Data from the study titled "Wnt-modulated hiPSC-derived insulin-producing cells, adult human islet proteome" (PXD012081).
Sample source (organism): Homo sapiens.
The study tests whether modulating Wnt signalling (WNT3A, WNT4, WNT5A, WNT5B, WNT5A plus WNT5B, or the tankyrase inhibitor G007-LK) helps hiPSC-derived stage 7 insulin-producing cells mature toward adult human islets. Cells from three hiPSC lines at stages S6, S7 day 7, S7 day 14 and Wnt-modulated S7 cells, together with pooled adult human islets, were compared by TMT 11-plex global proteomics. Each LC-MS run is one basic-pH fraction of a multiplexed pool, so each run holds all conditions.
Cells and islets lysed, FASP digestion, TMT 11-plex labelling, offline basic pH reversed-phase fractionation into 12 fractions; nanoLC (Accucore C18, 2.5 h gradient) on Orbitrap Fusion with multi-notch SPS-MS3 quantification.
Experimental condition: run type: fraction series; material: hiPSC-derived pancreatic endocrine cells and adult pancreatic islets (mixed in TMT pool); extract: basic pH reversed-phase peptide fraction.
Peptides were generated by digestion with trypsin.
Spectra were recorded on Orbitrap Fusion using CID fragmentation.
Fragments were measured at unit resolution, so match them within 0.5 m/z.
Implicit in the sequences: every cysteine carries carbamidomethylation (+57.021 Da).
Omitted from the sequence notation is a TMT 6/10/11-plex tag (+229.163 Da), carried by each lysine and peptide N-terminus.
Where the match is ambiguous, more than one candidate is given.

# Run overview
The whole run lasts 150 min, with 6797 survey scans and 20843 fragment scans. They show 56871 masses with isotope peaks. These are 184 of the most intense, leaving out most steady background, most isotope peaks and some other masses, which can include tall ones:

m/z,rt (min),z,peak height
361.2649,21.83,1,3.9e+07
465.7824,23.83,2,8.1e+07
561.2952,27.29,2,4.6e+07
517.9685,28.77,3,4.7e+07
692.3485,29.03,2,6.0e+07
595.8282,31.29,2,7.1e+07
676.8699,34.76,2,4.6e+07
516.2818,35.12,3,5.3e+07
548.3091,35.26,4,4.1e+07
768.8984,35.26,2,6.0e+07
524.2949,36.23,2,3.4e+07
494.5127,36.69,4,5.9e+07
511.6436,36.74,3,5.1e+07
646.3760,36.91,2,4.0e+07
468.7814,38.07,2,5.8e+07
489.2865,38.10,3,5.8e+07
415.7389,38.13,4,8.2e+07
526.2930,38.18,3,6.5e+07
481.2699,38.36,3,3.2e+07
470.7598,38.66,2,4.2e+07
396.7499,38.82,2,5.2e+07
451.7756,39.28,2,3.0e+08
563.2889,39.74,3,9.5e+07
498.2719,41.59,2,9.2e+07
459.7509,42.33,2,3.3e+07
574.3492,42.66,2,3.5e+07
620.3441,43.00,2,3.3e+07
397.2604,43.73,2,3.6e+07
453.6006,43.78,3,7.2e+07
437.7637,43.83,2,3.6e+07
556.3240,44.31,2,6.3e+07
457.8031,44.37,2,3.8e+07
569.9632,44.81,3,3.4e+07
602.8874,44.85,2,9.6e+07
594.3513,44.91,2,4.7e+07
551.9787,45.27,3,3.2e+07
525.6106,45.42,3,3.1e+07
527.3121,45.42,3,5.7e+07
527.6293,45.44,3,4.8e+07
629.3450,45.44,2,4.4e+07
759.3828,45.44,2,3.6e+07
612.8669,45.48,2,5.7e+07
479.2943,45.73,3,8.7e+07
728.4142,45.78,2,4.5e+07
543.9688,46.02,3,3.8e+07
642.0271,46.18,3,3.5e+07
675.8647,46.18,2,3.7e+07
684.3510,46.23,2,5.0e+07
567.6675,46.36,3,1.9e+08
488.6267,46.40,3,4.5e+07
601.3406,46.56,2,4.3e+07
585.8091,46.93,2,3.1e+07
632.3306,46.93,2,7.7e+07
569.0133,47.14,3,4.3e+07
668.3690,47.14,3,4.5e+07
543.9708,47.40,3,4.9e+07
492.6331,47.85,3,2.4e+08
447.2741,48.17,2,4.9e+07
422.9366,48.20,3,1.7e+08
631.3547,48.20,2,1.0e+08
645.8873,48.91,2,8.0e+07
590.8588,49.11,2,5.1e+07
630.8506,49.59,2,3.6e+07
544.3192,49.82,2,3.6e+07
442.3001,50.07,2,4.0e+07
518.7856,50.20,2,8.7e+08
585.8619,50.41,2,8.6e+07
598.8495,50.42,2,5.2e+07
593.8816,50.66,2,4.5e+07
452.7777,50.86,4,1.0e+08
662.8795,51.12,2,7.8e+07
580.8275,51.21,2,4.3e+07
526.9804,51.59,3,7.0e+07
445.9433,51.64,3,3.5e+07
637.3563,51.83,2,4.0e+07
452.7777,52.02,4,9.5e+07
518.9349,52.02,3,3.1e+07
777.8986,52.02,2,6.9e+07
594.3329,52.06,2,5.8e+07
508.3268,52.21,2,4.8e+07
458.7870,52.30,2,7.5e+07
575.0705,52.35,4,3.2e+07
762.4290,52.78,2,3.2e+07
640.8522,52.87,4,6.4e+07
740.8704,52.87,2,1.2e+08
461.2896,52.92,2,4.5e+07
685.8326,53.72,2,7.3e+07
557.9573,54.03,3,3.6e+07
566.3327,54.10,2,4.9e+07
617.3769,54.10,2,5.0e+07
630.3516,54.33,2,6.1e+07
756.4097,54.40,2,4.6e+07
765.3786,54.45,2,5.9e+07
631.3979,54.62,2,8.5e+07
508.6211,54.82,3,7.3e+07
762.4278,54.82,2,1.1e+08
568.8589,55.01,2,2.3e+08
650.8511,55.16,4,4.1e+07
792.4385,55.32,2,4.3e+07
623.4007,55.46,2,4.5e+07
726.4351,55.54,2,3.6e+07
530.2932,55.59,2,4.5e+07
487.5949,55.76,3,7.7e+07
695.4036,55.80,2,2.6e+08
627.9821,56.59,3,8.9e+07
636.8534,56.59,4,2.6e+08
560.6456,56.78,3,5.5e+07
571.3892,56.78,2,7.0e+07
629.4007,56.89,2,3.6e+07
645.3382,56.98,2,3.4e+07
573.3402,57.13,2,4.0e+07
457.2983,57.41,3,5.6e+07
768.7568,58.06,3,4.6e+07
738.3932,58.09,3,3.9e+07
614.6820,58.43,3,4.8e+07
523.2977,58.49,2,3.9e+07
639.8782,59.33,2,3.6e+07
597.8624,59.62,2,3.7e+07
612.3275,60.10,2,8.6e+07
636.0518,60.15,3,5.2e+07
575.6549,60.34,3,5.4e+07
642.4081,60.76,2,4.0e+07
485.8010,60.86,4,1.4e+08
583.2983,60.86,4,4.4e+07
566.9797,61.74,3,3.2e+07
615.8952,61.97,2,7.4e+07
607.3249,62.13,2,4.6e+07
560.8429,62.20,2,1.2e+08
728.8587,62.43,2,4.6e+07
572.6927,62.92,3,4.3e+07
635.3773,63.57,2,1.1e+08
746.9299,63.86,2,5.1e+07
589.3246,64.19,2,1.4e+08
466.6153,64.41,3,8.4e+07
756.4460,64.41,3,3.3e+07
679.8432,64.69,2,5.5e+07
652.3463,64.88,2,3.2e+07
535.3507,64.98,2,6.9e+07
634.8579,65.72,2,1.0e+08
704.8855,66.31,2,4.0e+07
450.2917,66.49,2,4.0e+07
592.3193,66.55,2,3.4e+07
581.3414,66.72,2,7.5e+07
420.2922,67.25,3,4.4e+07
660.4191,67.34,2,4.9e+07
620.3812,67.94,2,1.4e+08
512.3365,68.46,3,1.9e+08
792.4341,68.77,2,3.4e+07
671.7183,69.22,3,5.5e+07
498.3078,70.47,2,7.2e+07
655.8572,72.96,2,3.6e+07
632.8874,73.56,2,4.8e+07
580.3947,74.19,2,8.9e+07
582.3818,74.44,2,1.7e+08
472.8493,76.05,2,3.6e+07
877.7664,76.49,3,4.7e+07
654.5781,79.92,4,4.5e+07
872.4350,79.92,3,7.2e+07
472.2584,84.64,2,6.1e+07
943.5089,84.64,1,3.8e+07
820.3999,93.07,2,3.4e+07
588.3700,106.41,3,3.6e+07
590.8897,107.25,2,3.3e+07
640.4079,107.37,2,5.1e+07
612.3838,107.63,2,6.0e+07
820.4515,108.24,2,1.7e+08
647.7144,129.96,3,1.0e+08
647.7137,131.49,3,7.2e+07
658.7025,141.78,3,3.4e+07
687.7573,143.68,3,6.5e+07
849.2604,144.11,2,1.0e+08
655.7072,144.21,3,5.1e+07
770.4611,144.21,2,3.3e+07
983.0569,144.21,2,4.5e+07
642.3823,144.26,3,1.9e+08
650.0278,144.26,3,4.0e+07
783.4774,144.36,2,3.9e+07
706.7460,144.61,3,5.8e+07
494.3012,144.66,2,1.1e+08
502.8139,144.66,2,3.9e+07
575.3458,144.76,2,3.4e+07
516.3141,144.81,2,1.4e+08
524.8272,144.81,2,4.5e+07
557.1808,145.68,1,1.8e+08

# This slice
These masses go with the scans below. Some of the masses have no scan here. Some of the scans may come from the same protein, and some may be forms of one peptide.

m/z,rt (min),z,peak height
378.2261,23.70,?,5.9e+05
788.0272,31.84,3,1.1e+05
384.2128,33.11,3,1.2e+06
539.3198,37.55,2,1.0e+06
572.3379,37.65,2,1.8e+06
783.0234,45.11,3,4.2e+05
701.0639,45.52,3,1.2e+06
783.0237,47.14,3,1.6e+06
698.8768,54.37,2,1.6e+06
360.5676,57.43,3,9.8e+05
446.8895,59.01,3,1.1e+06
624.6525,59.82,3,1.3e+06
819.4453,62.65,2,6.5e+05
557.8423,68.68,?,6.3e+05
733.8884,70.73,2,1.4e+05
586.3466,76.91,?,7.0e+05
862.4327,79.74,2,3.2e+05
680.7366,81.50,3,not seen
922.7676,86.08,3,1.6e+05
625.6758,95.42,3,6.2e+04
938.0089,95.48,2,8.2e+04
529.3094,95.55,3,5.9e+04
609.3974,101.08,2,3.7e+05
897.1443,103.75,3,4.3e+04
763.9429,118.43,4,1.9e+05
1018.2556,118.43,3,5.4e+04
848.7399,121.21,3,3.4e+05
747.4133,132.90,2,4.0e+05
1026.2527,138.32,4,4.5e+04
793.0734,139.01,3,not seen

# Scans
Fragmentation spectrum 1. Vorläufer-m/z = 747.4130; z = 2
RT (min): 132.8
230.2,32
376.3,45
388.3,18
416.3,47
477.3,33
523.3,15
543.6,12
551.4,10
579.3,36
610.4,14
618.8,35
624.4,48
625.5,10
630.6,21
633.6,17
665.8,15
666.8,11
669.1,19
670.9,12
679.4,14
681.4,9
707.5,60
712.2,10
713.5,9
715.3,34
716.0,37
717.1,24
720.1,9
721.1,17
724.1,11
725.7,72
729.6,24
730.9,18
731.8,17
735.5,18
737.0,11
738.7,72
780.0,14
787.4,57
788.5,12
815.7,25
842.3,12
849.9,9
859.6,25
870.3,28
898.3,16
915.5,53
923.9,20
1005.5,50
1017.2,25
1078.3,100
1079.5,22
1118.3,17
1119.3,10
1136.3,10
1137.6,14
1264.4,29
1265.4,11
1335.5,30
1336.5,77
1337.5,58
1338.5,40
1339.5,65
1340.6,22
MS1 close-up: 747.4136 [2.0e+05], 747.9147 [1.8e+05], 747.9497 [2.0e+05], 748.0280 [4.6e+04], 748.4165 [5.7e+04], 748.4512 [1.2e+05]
Identified fragments:
376.3 y1+
477.3 y2+
624.4 y3+
787.4 y4+
915.5 y5+
1078.3 y6+
416.3 b1+
579.3 b2+
707.5 b3+
870.3 b4+
388.3 a1+
551.4 a2+
679.4 a3+
738.7 precursor-H2O++
625.5 y3+ M+1
788.5 y4+ M+1
1079.5 y6+ M+1
Interpretation: WYQYFTK
Chance of being right: 0.99
Also possible: none in contention
From: Large ribosomal subunit protein mL65 (MRPS30, Q9NP92)

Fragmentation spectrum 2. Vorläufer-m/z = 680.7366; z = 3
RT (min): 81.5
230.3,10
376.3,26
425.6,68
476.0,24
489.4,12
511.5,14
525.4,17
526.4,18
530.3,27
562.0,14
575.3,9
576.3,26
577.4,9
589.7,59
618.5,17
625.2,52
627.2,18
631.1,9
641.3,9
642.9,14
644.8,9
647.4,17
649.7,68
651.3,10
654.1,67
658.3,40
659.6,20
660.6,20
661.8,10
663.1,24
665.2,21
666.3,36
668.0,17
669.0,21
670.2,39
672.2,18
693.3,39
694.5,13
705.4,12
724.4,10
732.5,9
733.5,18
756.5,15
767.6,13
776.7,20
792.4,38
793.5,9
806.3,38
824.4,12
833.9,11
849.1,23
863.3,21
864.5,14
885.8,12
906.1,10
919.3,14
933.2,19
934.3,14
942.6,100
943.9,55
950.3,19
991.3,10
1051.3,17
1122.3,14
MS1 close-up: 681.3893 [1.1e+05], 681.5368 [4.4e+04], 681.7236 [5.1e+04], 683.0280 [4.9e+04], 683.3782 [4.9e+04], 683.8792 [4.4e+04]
Identified fragments:
376.3 y1+
489.4 y2+
576.3 y3+
705.4 y4+
792.4 y5+
863.3 y6+
654.1 y10++
425.6 b3++
476.0 b4++
525.4 b5++
589.7 b6++
625.2 b7++
776.7 b10++
767.6 b10-H2O++
577.4 y3+ M+1
793.5 y5+ M+1
Interpretation: KFDTVQASESLK
Chance of being right: 0.99
Also possible: none in contention
From: tRNA (carboxymethyluridine(34)-5-O)-methyltransferase ALKBH8 (ALKBH8, Q96BT7)

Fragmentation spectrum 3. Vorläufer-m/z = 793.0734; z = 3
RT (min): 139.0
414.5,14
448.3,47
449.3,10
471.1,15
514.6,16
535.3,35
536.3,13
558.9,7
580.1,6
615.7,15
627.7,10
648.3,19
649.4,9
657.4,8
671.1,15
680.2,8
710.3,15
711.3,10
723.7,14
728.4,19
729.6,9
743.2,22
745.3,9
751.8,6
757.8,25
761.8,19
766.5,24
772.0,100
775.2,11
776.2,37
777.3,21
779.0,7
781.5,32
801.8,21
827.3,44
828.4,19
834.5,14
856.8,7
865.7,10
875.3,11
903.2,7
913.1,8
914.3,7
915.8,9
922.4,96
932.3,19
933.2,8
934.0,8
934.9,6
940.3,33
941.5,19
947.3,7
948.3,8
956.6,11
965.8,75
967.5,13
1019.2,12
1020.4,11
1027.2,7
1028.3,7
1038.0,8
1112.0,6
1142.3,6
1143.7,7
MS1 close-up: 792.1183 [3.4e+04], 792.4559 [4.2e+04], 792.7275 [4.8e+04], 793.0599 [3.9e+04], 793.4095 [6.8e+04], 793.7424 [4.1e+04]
Identified fragments:
448.3 y4+
535.3 y5+
648.3 y6+
776.2 y7+
875.3 y8+
932.3 y9+
657.4 b4+
728.4 b5+
827.3 b6+
940.3 b7+
680.2 b11++
723.7 b12++
751.8 b13++
801.8 b14++
865.7 b15++
965.8 b17++
913.1 b16-H2O++
956.6 b17-H2O++
710.3 b5-H2O+ or y14-H2O++
922.4 b16++ or b7-H2O+
449.3 y4+ M+1
536.3 y5+ M+1
649.4 y6+ M+1
729.6 b5+ M+1
777.3 y7+ M+1
828.4 b6+ M+1
933.2 y9+ M+1
Interpretation: DLAQAVLSDSESGVQLSGSER
Chance of being right: 0.99
Also possible: none in contention
From: Rootletin (CROCC, Q5TZA2)

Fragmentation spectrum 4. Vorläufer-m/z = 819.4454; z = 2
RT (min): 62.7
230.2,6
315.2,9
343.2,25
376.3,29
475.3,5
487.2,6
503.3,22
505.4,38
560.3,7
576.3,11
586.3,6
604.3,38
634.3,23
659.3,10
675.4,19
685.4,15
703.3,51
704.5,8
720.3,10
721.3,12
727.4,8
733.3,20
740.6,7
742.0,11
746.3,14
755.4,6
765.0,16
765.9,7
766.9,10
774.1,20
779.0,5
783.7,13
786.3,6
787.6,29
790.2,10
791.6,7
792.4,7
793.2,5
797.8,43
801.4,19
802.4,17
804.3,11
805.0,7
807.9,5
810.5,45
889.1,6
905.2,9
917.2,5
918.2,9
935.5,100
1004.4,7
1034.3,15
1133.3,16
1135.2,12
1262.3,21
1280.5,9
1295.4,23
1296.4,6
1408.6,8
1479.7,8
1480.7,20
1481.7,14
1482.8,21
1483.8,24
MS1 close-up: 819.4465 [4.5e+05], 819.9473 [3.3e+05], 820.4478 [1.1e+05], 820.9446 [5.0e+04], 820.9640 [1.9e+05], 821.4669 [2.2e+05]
Identified fragments:
376.3 y1+
505.4 y2+
634.3 y3+
733.3 y4+
935.5 y6+
1034.3 y7+
1295.4 y9+
343.2 b1+
503.3 b2+
604.3 b3+
703.3 b4+
905.2 b6+
1004.4 b7+
1133.3 b8+
1262.3 b9+
487.2 y2-H2O+
586.3 b3-H2O+
685.4 b4-H2O+
801.4 b5-NH3+
315.2 a1+
475.3 a2+
576.3 a3+
675.4 a4+
810.5 precursor-H2O++
1296.4 y9+ M+1
Interpretation: LCTVN(+0.98)SVEEK
Chance of being right: 0.90
Also possible: none in contention
From: SWI/SNF-related matrix-associated actin-dependent regulator of chromatin subfamily A member 4 (SMARCA4, P51532) (or a close relative)

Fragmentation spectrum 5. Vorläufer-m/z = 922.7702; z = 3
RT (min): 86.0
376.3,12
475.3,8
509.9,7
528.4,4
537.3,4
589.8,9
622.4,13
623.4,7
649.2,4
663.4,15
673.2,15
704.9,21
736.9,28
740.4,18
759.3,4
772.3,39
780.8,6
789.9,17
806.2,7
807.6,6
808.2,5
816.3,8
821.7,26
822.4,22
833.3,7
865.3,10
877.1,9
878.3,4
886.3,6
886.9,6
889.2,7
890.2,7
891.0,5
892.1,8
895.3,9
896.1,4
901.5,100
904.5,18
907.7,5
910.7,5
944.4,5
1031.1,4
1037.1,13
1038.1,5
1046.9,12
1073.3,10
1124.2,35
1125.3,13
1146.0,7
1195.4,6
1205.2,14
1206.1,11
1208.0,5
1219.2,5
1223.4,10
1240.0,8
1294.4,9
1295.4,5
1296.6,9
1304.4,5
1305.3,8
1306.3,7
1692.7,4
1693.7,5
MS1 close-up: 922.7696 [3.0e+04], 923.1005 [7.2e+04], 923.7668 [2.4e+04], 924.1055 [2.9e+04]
Identified fragments:
704.9 y5+
806.2 y6+
877.1 y7+
1037.1 y8+
1124.2 y9+
1223.4 y10+
1294.4 y11+
889.2 b4+
589.8 b6++
663.4 b7++
736.9 b8++
772.3 b9++
821.7 b10++
865.3 b11++
1031.1 b14++
1240.0 b17++
1296.6 b18++
878.3 y7+ M+1
1038.1 y8+ M+1
1125.3 y9+ M+1
1295.4 y11+ M+1
Interpretation: KACAECFM(+15.99)AVSCATCQEIR
Chance of being right: 0.99
Also possible: none in contention
From: Serine/threonine-protein phosphatase 4 regulatory subunit 1 (PPP4R1, Q8TF05)

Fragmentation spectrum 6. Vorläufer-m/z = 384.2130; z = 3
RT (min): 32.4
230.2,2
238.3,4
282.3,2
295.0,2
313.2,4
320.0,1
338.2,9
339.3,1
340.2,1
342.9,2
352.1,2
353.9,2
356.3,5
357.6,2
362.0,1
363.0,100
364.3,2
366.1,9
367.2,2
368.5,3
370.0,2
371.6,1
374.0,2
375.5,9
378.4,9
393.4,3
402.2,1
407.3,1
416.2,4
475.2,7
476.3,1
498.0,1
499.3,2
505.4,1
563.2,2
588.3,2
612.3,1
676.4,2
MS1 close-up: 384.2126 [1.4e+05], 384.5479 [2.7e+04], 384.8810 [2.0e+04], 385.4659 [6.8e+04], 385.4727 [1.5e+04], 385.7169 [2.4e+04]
Identified fragments:
338.2 y2+
475.2 y3+
238.3 y3++
588.3 y4+
416.2 b2+
563.2 b3+
378.4 precursor-H2O+++
476.3 y3+ M+1
Interpretation: SVM(+15.99)LHYR
Chance of being right: 0.98
Also possible: none in contention
From: Seipin (BSCL2, Q96G97)

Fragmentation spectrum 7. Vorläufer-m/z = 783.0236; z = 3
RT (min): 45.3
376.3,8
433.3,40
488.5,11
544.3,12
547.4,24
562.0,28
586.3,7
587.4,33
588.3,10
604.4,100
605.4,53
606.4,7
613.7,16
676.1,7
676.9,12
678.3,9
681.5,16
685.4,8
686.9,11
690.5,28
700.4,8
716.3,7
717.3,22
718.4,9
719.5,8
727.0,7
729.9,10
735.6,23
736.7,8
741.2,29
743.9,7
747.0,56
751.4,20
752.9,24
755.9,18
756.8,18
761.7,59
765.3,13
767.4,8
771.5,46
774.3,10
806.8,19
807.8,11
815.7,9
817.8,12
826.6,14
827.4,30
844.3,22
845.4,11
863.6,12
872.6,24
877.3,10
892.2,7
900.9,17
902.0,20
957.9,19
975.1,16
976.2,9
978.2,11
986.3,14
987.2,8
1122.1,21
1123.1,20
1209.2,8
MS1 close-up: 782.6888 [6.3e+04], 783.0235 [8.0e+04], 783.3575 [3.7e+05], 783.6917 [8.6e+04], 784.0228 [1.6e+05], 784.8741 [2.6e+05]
Identified fragments:
376.3 y1+
433.3 y2+
547.4 y3+
604.4 y4+
717.3 y5+
877.3 y6+
613.7 y9++
686.9 y10++
544.3 b3+
716.3 b5+
844.3 b6+
562.0 b8++
685.4 b10++
815.7 b12++
872.6 b13++
900.9 b14++
586.3 y4-H2O+
587.4 y4-NH3+
700.4 y5-NH3+
827.4 b6-NH3+
727.0 b11-H2O++
957.9 b15++ or y15-H2O++
986.3 b16++ or y16-H2O++
588.3 y4-NH3+ M+1
718.4 y5+ M+1
845.4 b6+ M+1
Interpretation: QGEN(+0.98)GQMM(+15.99)SCTCLGNGK
Chance of being right: 0.95
Also possible: none in contention
From: Fibronectin (FN1, P02751)

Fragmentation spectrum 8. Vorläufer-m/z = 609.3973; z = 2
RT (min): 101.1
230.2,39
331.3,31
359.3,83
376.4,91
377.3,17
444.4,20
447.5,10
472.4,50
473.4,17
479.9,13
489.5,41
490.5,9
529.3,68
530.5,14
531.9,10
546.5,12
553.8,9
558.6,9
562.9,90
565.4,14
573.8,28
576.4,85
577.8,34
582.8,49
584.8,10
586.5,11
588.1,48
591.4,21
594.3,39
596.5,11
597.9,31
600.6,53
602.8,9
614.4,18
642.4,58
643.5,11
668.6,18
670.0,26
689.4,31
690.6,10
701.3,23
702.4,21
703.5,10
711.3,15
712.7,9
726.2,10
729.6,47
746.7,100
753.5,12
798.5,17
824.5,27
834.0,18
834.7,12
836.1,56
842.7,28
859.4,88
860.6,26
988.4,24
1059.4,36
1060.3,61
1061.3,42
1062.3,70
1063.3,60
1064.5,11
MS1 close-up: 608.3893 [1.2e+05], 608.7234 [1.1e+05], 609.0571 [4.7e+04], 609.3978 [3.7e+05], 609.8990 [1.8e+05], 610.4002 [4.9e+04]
Identified fragments:
376.4 y1+
489.5 y2+
576.4 y3+
689.4 y4+
746.7 y5+
859.4 y6+
359.3 b1+
472.4 b2+
529.3 b3+
642.4 b4+
729.6 b5+
842.7 b6+
824.5 b6-H2O+
331.3 a1+
444.4 a2+
600.6 precursor-H2O++
377.3 y1+ M+1
473.4 b2+ M+1
490.5 y2+ M+1
530.5 b3+ M+1
643.5 b4+ M+1
860.6 y6+ M+1
Interpretation: ELGISIK
Chance of being right: 0.50
Also possible: ELGISLK 0.50
From: Small ribosomal subunit protein uS10m (MRPS10, P82664) (or a close relative)

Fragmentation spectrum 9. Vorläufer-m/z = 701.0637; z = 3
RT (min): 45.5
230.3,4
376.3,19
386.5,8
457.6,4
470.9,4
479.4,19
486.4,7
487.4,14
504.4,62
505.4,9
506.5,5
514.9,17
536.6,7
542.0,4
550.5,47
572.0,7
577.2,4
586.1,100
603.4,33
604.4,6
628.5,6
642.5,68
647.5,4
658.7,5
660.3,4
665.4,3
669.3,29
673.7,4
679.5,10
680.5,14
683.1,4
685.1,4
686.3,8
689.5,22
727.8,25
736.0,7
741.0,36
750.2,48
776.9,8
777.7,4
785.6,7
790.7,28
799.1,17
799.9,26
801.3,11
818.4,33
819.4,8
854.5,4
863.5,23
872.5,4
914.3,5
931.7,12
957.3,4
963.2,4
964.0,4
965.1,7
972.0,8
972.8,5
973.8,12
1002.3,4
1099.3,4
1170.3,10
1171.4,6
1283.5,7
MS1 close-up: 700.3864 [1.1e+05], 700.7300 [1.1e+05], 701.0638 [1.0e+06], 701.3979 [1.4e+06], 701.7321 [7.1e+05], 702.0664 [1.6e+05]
Identified fragments:
376.3 y1+
504.4 y2+
603.4 y3+
818.4 y5+
931.7 y6+
872.5 y14++
386.5 b4++
479.4 b6++
514.9 b7++
550.5 b8++
586.1 b9++
750.2 b12++
799.9 b13++
487.4 y2-NH3+
628.5 y10-H2O++
785.6 y13-H2O++
741.0 b12-H2O++
790.7 b13-H2O++
854.5 b14-H2O++
642.5 b3+ or b10++
863.5 b14++ or y14-H2O++
505.4 y2+ M+1
604.4 y3+ M+1
819.4 y5+ M+1
Interpretation: QRQEGEAAALNTVQK
Chance of being right: 0.99
Also possible: none in contention
From: Rootletin (CROCC, Q5TZA2)

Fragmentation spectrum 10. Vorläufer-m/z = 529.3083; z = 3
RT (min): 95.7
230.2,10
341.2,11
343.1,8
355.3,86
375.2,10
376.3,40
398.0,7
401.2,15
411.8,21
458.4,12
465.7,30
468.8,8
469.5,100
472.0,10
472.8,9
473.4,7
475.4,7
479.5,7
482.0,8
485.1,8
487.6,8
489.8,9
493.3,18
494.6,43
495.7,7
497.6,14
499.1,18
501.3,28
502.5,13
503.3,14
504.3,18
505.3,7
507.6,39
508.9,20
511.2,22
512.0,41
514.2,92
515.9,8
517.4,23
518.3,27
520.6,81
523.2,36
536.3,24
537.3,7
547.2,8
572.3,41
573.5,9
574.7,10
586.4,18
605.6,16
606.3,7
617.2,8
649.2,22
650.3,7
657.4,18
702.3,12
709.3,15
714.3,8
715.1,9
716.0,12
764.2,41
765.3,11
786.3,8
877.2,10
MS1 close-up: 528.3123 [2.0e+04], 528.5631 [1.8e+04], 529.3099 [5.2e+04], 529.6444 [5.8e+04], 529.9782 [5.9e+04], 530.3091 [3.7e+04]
Identified fragments:
376.3 y1+
536.3 y2+
649.2 y3+
764.2 y4+
507.6 y6++
572.3 b4+
709.3 b5+
355.3 b5++
411.8 b6++
469.5 b7++
605.6 b9++
518.3 y2-H2O+
537.3 y2+ M+1
573.5 b4+ M+1
650.3 y3+ M+1
765.3 y4+ M+1
Interpretation: SAALHIDLCK
Chance of being right: 0.95
Also possible: none in contention
From: Integrator complex subunit 4 (INTS4, Q96HW7)

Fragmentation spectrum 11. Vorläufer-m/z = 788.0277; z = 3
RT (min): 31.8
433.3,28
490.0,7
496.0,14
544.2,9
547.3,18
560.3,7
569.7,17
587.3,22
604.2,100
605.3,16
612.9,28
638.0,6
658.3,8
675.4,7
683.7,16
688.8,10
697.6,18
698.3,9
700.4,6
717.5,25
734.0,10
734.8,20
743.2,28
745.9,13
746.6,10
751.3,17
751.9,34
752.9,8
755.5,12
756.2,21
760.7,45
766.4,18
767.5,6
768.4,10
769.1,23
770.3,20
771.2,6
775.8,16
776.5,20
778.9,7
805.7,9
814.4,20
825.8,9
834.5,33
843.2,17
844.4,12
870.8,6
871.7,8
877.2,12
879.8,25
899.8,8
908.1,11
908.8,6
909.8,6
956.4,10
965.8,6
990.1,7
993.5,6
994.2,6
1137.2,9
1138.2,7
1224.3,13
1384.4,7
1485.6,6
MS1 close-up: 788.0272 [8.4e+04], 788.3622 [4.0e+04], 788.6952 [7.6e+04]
Against scan 7, this peptide measures about 15.01 Da heavier. The peaks in common include that scan's b3+, y2+, y3+, y4+, y5+ and y6+. Shifted by that mass, divided by the ion's charge: that scan's b13++ to 879.8.
Identified fragments:
433.3 y2+
547.3 y3+
604.2 y4+
717.5 y5+
877.2 y6+
490.0 y7++
760.7 y11++
909.8 y14++
544.2 b3+
658.3 b4+
843.2 b6+
612.9 b9++
1384.4 b10+
1485.6 b11+
743.2 b11++
879.8 b13++
587.3 y4-NH3+
700.4 y5-NH3+
751.3 y11-H2O++
698.3 b5-NH3+
560.3 b8-H2O++
683.7 b10-H2O++
814.4 b12-H2O++
870.8 b13-H2O++
956.4 b15-H2O++
569.7 y8++ or b8++
605.3 y4+ M+1
Interpretation: QGENGQM(+15.99)M(+15.99)SCTCLGNGK
Chance of being right: 0.99
Also possible: none in contention
From: Fibronectin (FN1, P02751)

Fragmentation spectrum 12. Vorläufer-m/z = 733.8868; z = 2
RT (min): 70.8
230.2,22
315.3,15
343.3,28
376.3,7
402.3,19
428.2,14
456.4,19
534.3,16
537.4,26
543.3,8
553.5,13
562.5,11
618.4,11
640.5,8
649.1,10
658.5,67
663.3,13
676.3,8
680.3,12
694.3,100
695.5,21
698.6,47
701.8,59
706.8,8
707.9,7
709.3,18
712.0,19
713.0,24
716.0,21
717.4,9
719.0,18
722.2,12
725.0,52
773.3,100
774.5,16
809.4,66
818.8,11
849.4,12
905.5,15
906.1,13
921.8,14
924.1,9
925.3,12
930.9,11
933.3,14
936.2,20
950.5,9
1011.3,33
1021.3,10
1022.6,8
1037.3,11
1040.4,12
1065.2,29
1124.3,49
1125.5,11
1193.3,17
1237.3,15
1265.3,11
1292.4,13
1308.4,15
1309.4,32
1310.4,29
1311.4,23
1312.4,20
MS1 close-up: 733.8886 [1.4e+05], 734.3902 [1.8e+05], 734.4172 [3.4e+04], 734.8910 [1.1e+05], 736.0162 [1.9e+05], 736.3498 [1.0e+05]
Identified fragments:
402.3 y3+
694.3 y5+
809.4 y6+
924.1 y7+
1011.3 y8+
1124.3 y9+
343.3 b1+
456.4 b2+
543.3 b3+
658.5 b4+
773.3 b5+
936.2 b6+
1292.4 b9+
676.3 y5-H2O+
640.5 b4-H2O+
315.3 a1+
428.2 a2+
725.0 precursor-H2O++
774.5 b5+ M+1
1125.5 y9+ M+1
Interpretation: LLSDDYEQVR
Chance of being right: 0.99
Also possible: none in contention
From: Integrator complex subunit 4 (INTS4, Q96HW7)

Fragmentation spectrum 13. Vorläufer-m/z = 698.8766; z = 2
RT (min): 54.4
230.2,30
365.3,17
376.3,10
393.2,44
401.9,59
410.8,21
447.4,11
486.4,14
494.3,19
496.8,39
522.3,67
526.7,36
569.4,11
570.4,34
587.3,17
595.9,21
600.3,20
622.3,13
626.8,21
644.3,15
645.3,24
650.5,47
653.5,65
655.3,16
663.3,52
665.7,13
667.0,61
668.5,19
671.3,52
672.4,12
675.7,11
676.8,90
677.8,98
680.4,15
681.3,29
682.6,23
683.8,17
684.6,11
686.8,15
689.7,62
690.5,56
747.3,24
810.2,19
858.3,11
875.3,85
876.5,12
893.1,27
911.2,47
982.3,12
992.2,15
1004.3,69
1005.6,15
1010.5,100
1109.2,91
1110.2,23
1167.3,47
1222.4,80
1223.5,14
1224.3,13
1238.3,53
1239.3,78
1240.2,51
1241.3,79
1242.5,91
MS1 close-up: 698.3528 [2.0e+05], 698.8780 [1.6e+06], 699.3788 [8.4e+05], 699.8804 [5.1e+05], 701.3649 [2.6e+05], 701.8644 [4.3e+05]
Identified fragments:
486.4 y4+
587.3 y5+
747.3 y6+
875.3 y7+
1004.3 y8+
393.2 b1+
522.3 b2+
810.2 b4+
911.2 b5+
1010.5 b6+
1109.2 b7+
1222.4 b8+
858.3 y7-NH3+
893.1 b5-H2O+
622.3 a3+
365.3 a1+ or y6-H2O++
689.7 precursor-H2O++
1110.2 b7+ M+1
1223.5 b8+ M+1
Interpretation: YEQCTVVLR
Chance of being right: 0.99
Also possible: none in contention
From: Protein adenylyltransferase SelO, mitochondrial (SELENOO, Q9BVL4)

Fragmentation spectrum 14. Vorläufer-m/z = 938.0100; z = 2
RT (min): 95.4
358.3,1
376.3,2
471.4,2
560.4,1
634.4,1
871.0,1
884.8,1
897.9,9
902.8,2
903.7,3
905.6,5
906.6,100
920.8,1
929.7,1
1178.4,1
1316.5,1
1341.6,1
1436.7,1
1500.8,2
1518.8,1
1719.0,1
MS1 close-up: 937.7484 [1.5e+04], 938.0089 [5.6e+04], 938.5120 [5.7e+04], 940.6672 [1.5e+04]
Identified fragments:
376.3 y1+
560.4 y3+
634.4 b3+
1500.8 y10-NH3+
Interpretation: QLYM(+15.99)NYQEALK
Chance of being right: 0.90
Also possible: none in contention
From: Ras-associated and pleckstrin homology domains-containing protein 1 (RAPH1, Q70E73)

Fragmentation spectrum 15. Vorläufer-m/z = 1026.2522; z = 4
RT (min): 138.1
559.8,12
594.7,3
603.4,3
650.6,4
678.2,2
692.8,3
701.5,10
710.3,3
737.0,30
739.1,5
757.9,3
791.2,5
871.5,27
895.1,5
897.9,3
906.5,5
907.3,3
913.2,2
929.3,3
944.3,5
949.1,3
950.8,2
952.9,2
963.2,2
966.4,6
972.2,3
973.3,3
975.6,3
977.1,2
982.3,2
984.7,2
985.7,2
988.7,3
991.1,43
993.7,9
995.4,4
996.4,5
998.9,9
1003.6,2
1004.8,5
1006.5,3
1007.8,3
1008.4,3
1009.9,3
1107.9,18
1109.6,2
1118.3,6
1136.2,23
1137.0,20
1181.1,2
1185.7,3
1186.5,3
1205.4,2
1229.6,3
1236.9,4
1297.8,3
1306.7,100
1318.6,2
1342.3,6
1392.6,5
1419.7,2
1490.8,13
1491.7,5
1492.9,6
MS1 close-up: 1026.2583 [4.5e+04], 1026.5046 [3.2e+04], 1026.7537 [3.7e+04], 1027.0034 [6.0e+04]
Identified fragments:
1109.6 y9+
1107.9 y20++
1229.6 y23++
1306.7 y25++
871.5 y25+++
1392.6 y27++
678.2 b4+
791.2 b5+
1118.3 b9+
559.8 b9++
1205.4 b10+
1318.6 b11+
1419.7 b12+
1490.8 b13+
1136.2 y21++ or y34-H2O+++
1491.7 b13+ M+1
Interpretation: GDEFLGGNVSLTAPGSVGPPDESHPGSSDSSASQSSVK
Chance of being right: 0.90
Also possible: none in contention
From: A-kinase anchor protein 10, mitochondrial (AKAP10, O43572)

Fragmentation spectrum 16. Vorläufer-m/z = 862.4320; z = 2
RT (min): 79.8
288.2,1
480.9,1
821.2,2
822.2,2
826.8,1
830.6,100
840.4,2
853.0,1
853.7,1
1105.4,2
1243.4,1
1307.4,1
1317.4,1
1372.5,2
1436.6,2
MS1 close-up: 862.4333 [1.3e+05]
Identified fragments:
288.2 y2+
1436.6 b10+
Interpretation: LM(+15.99)EQCASLEELR
Chance of being right: 0.90
Also possible: none in contention
From: Protein adenylyltransferase SelO, mitochondrial (SELENOO, Q9BVL4)

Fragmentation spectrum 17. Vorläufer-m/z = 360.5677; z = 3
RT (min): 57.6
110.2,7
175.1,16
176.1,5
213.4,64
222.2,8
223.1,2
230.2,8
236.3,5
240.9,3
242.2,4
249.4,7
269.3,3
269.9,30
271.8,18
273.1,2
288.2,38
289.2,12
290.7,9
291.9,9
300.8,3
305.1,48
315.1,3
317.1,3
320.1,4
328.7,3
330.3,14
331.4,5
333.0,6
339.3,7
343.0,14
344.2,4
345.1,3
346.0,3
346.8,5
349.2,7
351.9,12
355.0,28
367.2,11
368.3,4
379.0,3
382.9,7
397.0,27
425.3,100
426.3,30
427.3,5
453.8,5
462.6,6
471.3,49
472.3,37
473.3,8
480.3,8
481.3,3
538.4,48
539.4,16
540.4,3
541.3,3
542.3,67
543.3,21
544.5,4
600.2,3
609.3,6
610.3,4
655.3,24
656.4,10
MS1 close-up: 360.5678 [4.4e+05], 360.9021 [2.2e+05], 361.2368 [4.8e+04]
Identified fragments:
175.1 y1+
288.2 y2+
425.3 y3+
213.4 y3++
538.4 y4+
269.9 y4++
609.3 y5+
305.1 y5++
471.3 b2+
542.3 b3+
271.8 b3++
655.3 b4+
397.0 b5++
330.3 a1+
426.3 y3+ M+1
539.4 y4+ M+1
543.3 b3+ M+1
656.4 b4+ M+1
Interpretation: QLAIHLR
Chance of being right: 0.99
Also possible: none in contention
From: Nucleolar complex protein 2 homolog (NOC2L, Q9Y3T9)

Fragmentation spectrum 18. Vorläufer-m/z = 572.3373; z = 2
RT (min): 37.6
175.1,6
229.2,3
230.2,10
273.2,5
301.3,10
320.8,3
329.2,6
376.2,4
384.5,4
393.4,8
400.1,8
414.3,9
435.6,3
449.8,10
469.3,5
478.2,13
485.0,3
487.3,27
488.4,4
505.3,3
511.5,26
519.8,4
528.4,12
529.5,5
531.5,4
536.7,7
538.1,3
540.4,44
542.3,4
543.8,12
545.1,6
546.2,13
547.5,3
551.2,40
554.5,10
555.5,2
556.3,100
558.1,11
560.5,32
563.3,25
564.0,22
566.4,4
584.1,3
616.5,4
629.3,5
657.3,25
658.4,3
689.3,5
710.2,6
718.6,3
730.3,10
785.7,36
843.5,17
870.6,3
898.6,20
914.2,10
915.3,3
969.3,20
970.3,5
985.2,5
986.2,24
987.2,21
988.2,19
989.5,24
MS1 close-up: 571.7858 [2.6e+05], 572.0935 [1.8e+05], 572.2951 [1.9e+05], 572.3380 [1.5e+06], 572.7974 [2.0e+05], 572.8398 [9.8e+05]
Identified fragments:
175.1 y1+
487.3 y4+
616.5 y5+
730.3 y6+
843.5 y7+
301.3 b1+
414.3 b2+
528.4 b3+
657.3 b4+
785.7 b5+
898.6 b6+
229.2 y2-NH3+
469.3 y4-H2O+
511.5 b3-NH3+
273.2 a1+
870.6 a6+
563.3 precursor-H2O++
488.4 y4+ M+1
529.5 b3+ M+1
658.4 b4+ M+1
Interpretation: ALNEQIAR
Chance of being right: 0.99
Also possible: none in contention
From: Kinetochore protein NDC80 homolog (NDC80, O14777)

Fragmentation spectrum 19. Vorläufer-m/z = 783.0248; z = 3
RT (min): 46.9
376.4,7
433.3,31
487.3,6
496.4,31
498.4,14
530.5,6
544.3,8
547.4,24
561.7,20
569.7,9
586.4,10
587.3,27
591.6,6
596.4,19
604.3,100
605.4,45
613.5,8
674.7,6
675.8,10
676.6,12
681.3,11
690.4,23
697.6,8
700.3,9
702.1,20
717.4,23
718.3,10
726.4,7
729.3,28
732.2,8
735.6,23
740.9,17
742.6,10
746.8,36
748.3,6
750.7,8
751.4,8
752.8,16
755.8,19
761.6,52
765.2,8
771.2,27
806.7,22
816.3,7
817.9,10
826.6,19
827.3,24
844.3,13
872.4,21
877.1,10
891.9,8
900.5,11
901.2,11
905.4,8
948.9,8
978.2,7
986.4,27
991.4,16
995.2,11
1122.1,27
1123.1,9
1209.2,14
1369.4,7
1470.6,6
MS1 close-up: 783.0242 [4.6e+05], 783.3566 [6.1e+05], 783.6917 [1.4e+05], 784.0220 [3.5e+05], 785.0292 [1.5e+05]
Same precursor as scan 7, but 2 min later. A modification may sit on another residue here, which would move the fragments between the two sites. The peaks in common include scan 7's b13++, b14++, y1+, y2+, y3+, y4+, y5+ and y9++.
Identified fragments:
376.4 y1+
433.3 y2+
547.4 y3+
604.3 y4+
717.4 y5+
569.7 y8++
613.5 y9++
752.8 y11++
995.2 y16++
544.3 b3+
844.3 b6+
991.4 b7+
496.4 b7++
561.7 b8++
1369.4 b10+
1470.6 b11+
735.6 b11++
872.4 b13++
901.2 b14++
530.5 y3-NH3+
586.4 y4-H2O+
587.3 y4-NH3+
700.3 y5-NH3+
827.3 b6-NH3+
596.4 b9-H2O++
891.9 b14-H2O++
948.9 b15-H2O++
986.4 b16++ or y16-H2O++
718.3 y5+ M+1
Interpretation: QGEN(+0.98)GQM(+15.99)MSCTCLGNGK
Chance of being right: 0.90
Also possible: none in contention
From: Fibronectin (FN1, P02751)

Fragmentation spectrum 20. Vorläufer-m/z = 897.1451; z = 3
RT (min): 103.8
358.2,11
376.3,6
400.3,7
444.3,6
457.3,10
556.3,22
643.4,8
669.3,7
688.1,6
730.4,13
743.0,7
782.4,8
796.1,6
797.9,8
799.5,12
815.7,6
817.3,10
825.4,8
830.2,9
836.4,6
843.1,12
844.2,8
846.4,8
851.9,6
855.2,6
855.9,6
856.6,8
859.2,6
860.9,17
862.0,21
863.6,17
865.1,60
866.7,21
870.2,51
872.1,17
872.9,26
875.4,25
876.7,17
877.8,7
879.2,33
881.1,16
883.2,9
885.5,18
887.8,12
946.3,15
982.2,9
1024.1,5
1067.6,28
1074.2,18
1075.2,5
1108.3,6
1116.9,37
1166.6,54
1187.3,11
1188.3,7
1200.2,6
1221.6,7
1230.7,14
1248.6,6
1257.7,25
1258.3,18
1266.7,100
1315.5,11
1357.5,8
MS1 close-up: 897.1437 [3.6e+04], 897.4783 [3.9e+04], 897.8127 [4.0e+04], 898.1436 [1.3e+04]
Identified fragments:
444.3 y3+
799.5 y6+
400.3 y6++
688.1 y11++
1024.1 y17++
1067.6 y18++
1116.9 y19++
1166.6 y20++
358.2 b1+
457.3 b2+
556.3 b3+
643.4 b4+
730.4 b5+
817.3 b6+
1315.5 b10+
1258.3 b20++
669.3 y5-NH3+
743.0 y12-H2O++
863.6 y14-H2O++
946.3 b7+ or b15++
Interpretation: QVVSSSEQLQSCQAEIIELRR
Chance of being right: 0.99
Also possible: none in contention
From: Keratin, type I cuticular Ha5 (KRT35, Q92764) (or a close relative), a common contaminant

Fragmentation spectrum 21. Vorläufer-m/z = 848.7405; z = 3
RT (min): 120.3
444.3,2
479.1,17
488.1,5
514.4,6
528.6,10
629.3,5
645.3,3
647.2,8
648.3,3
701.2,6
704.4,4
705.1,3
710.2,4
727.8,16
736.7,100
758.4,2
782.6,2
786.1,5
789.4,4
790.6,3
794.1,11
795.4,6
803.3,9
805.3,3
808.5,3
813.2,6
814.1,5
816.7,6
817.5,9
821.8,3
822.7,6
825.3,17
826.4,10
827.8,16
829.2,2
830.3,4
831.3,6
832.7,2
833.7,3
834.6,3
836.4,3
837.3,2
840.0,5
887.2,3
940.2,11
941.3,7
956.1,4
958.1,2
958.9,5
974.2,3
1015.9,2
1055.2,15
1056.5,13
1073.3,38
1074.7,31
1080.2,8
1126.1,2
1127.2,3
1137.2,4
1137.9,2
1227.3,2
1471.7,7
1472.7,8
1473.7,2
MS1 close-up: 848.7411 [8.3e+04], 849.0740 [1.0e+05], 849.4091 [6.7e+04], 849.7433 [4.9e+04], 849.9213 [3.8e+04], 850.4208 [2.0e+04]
Identified fragments:
514.4 y4+
629.3 y5+
825.3 y7+
940.2 y8+
1227.3 y10+
1471.7 y12+
736.7 y12++
829.2 y14++
645.3 b3+
758.4 b4+
887.2 b5+
974.2 b6+
1073.3 b7+
803.3 b11++
1015.9 b15++
1055.2 b7-H2O+
727.8 y12-NH3++ or y12-H2O++
826.4 y7+ M+1
941.3 y8+ M+1
Interpretation: HYDLESVPM(+15.99)TWDPVDQNPR
Chance of being right: 0.99
Also possible: none in contention
From: Helicase MOV-10 (MOV10, Q9HCE1)

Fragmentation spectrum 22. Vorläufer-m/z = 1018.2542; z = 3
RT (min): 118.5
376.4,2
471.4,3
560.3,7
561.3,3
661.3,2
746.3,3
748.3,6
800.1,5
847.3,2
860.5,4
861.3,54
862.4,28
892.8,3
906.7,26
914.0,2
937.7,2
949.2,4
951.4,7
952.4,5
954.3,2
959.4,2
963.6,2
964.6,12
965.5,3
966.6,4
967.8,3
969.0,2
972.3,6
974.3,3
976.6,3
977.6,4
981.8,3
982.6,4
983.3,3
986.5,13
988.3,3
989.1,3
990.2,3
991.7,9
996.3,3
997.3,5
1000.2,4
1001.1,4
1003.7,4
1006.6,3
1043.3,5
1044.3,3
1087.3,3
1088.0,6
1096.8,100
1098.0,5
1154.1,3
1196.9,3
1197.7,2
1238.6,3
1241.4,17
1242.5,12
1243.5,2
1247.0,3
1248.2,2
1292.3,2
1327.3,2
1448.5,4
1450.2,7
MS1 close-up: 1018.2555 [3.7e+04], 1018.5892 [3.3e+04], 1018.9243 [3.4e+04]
Identified fragments:
560.3 y3+
661.3 y4+
748.3 y5+
847.3 y6+
1241.4 y10+
949.2 y14++
1096.8 y17++
1154.1 y18++
746.3 b6+
861.3 b7+
906.7 b14++
561.3 y3+ M+1
862.4 b7+ M+1
1242.5 y10+ M+1
Interpretation: GIASTSDPPTANIKPTPVVSTPSK
Chance of being right: 0.99
Also possible: none in contention
From: Nucleoprotein TPR (TPR, P12270)

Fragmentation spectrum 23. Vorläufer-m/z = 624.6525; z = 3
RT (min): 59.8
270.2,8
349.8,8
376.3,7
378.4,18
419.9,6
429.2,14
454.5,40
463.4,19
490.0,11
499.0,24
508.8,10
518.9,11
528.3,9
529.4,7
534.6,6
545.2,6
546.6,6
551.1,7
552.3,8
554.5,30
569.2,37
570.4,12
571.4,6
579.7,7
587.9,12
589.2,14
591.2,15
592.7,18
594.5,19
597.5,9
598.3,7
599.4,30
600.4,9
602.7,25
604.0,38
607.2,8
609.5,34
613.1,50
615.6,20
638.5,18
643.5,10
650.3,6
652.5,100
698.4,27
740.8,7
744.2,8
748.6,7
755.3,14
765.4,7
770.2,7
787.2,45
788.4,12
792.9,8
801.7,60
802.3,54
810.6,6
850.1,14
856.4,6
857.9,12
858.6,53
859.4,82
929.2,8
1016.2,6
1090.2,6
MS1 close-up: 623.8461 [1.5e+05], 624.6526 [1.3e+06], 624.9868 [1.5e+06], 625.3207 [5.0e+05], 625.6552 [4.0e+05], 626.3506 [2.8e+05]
Identified fragments: nothing assigned
Interpretation: no peptide assigned

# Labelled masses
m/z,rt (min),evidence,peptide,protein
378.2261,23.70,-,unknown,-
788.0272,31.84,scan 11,QGENGQM(+15.99)M(+15.99)SCTCLGNGK,FN1
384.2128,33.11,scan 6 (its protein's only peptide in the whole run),SVM(+15.99)LHYR,BSCL2 (rests on one peptide)
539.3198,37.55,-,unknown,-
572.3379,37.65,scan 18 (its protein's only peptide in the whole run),ALNEQIAR,NDC80 (rests on one peptide)
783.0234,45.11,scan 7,QGEN(+0.98)GQMM(+15.99)SCTCLGNGK,FN1
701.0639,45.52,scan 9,QRQEGEAAALNTVQK,CROCC
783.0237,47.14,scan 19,QGEN(+0.98)GQM(+15.99)MSCTCLGNGK,FN1
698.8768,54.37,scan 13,YEQCTVVLR,SELENOO
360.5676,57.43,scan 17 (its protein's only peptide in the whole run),QLAIHLR,NOC2L (rests on one peptide)
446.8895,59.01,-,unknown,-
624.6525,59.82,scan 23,unknown,-
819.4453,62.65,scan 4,LCTVN(+0.98)SVEEK,SMARCA4 (or a close relative)
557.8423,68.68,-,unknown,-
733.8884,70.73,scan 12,LLSDDYEQVR,INTS4
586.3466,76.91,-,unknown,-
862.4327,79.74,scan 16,LM(+15.99)EQCASLEELR,SELENOO
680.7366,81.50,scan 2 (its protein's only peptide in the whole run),KFDTVQASESLK,ALKBH8 (rests on one peptide)
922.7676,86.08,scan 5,KACAECFM(+15.99)AVSCATCQEIR,PPP4R1
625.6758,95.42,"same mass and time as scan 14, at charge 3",QLYM(+15.99)NYQEALK,RAPH1
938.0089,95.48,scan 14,QLYM(+15.99)NYQEALK,RAPH1
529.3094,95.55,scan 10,SAALHIDLCK,INTS4
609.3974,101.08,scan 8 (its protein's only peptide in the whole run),ELGISIK (I or L uncertain),MRPS10 (or a close relative) (rests on one peptide)
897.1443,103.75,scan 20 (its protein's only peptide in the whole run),QVVSSSEQLQSCQAEIIELRR,"KRT35 (or a close relative), a contaminant (rests on one peptide)"
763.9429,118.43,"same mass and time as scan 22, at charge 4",GIASTSDPPTANIKPTPVVSTPSK,TPR
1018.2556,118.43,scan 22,GIASTSDPPTANIKPTPVVSTPSK,TPR
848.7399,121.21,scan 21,HYDLESVPM(+15.99)TWDPVDQNPR,MOV10
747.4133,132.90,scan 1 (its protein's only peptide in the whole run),WYQYFTK,MRPS30 (rests on one peptide)
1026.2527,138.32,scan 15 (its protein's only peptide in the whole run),GDEFLGGNVSLTAPGSVGPPDESHPGSSDSSASQSSVK,AKAP10 (rests on one peptide)
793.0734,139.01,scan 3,DLAQAVLSDSESGVQLSGSER,CROCC

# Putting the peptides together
- Scans 3 and 9: 2 peptides of Rootletin (CROCC, Q5TZA2). These scans cover residues 455-475 and 1821-1835 of its 2017 residues.
- Scans 10 and 12: 2 peptides of Integrator complex subunit 4 (INTS4, Q96HW7). These scans cover residues 36-45 and 240-249 of its 963 residues.
- Scans 13 and 16: 2 peptides of Protein adenylyltransferase SelO, mitochondrial (SELENOO, Q9BVL4). These scans cover residues 238-246 and 480-491 of its 669 residues.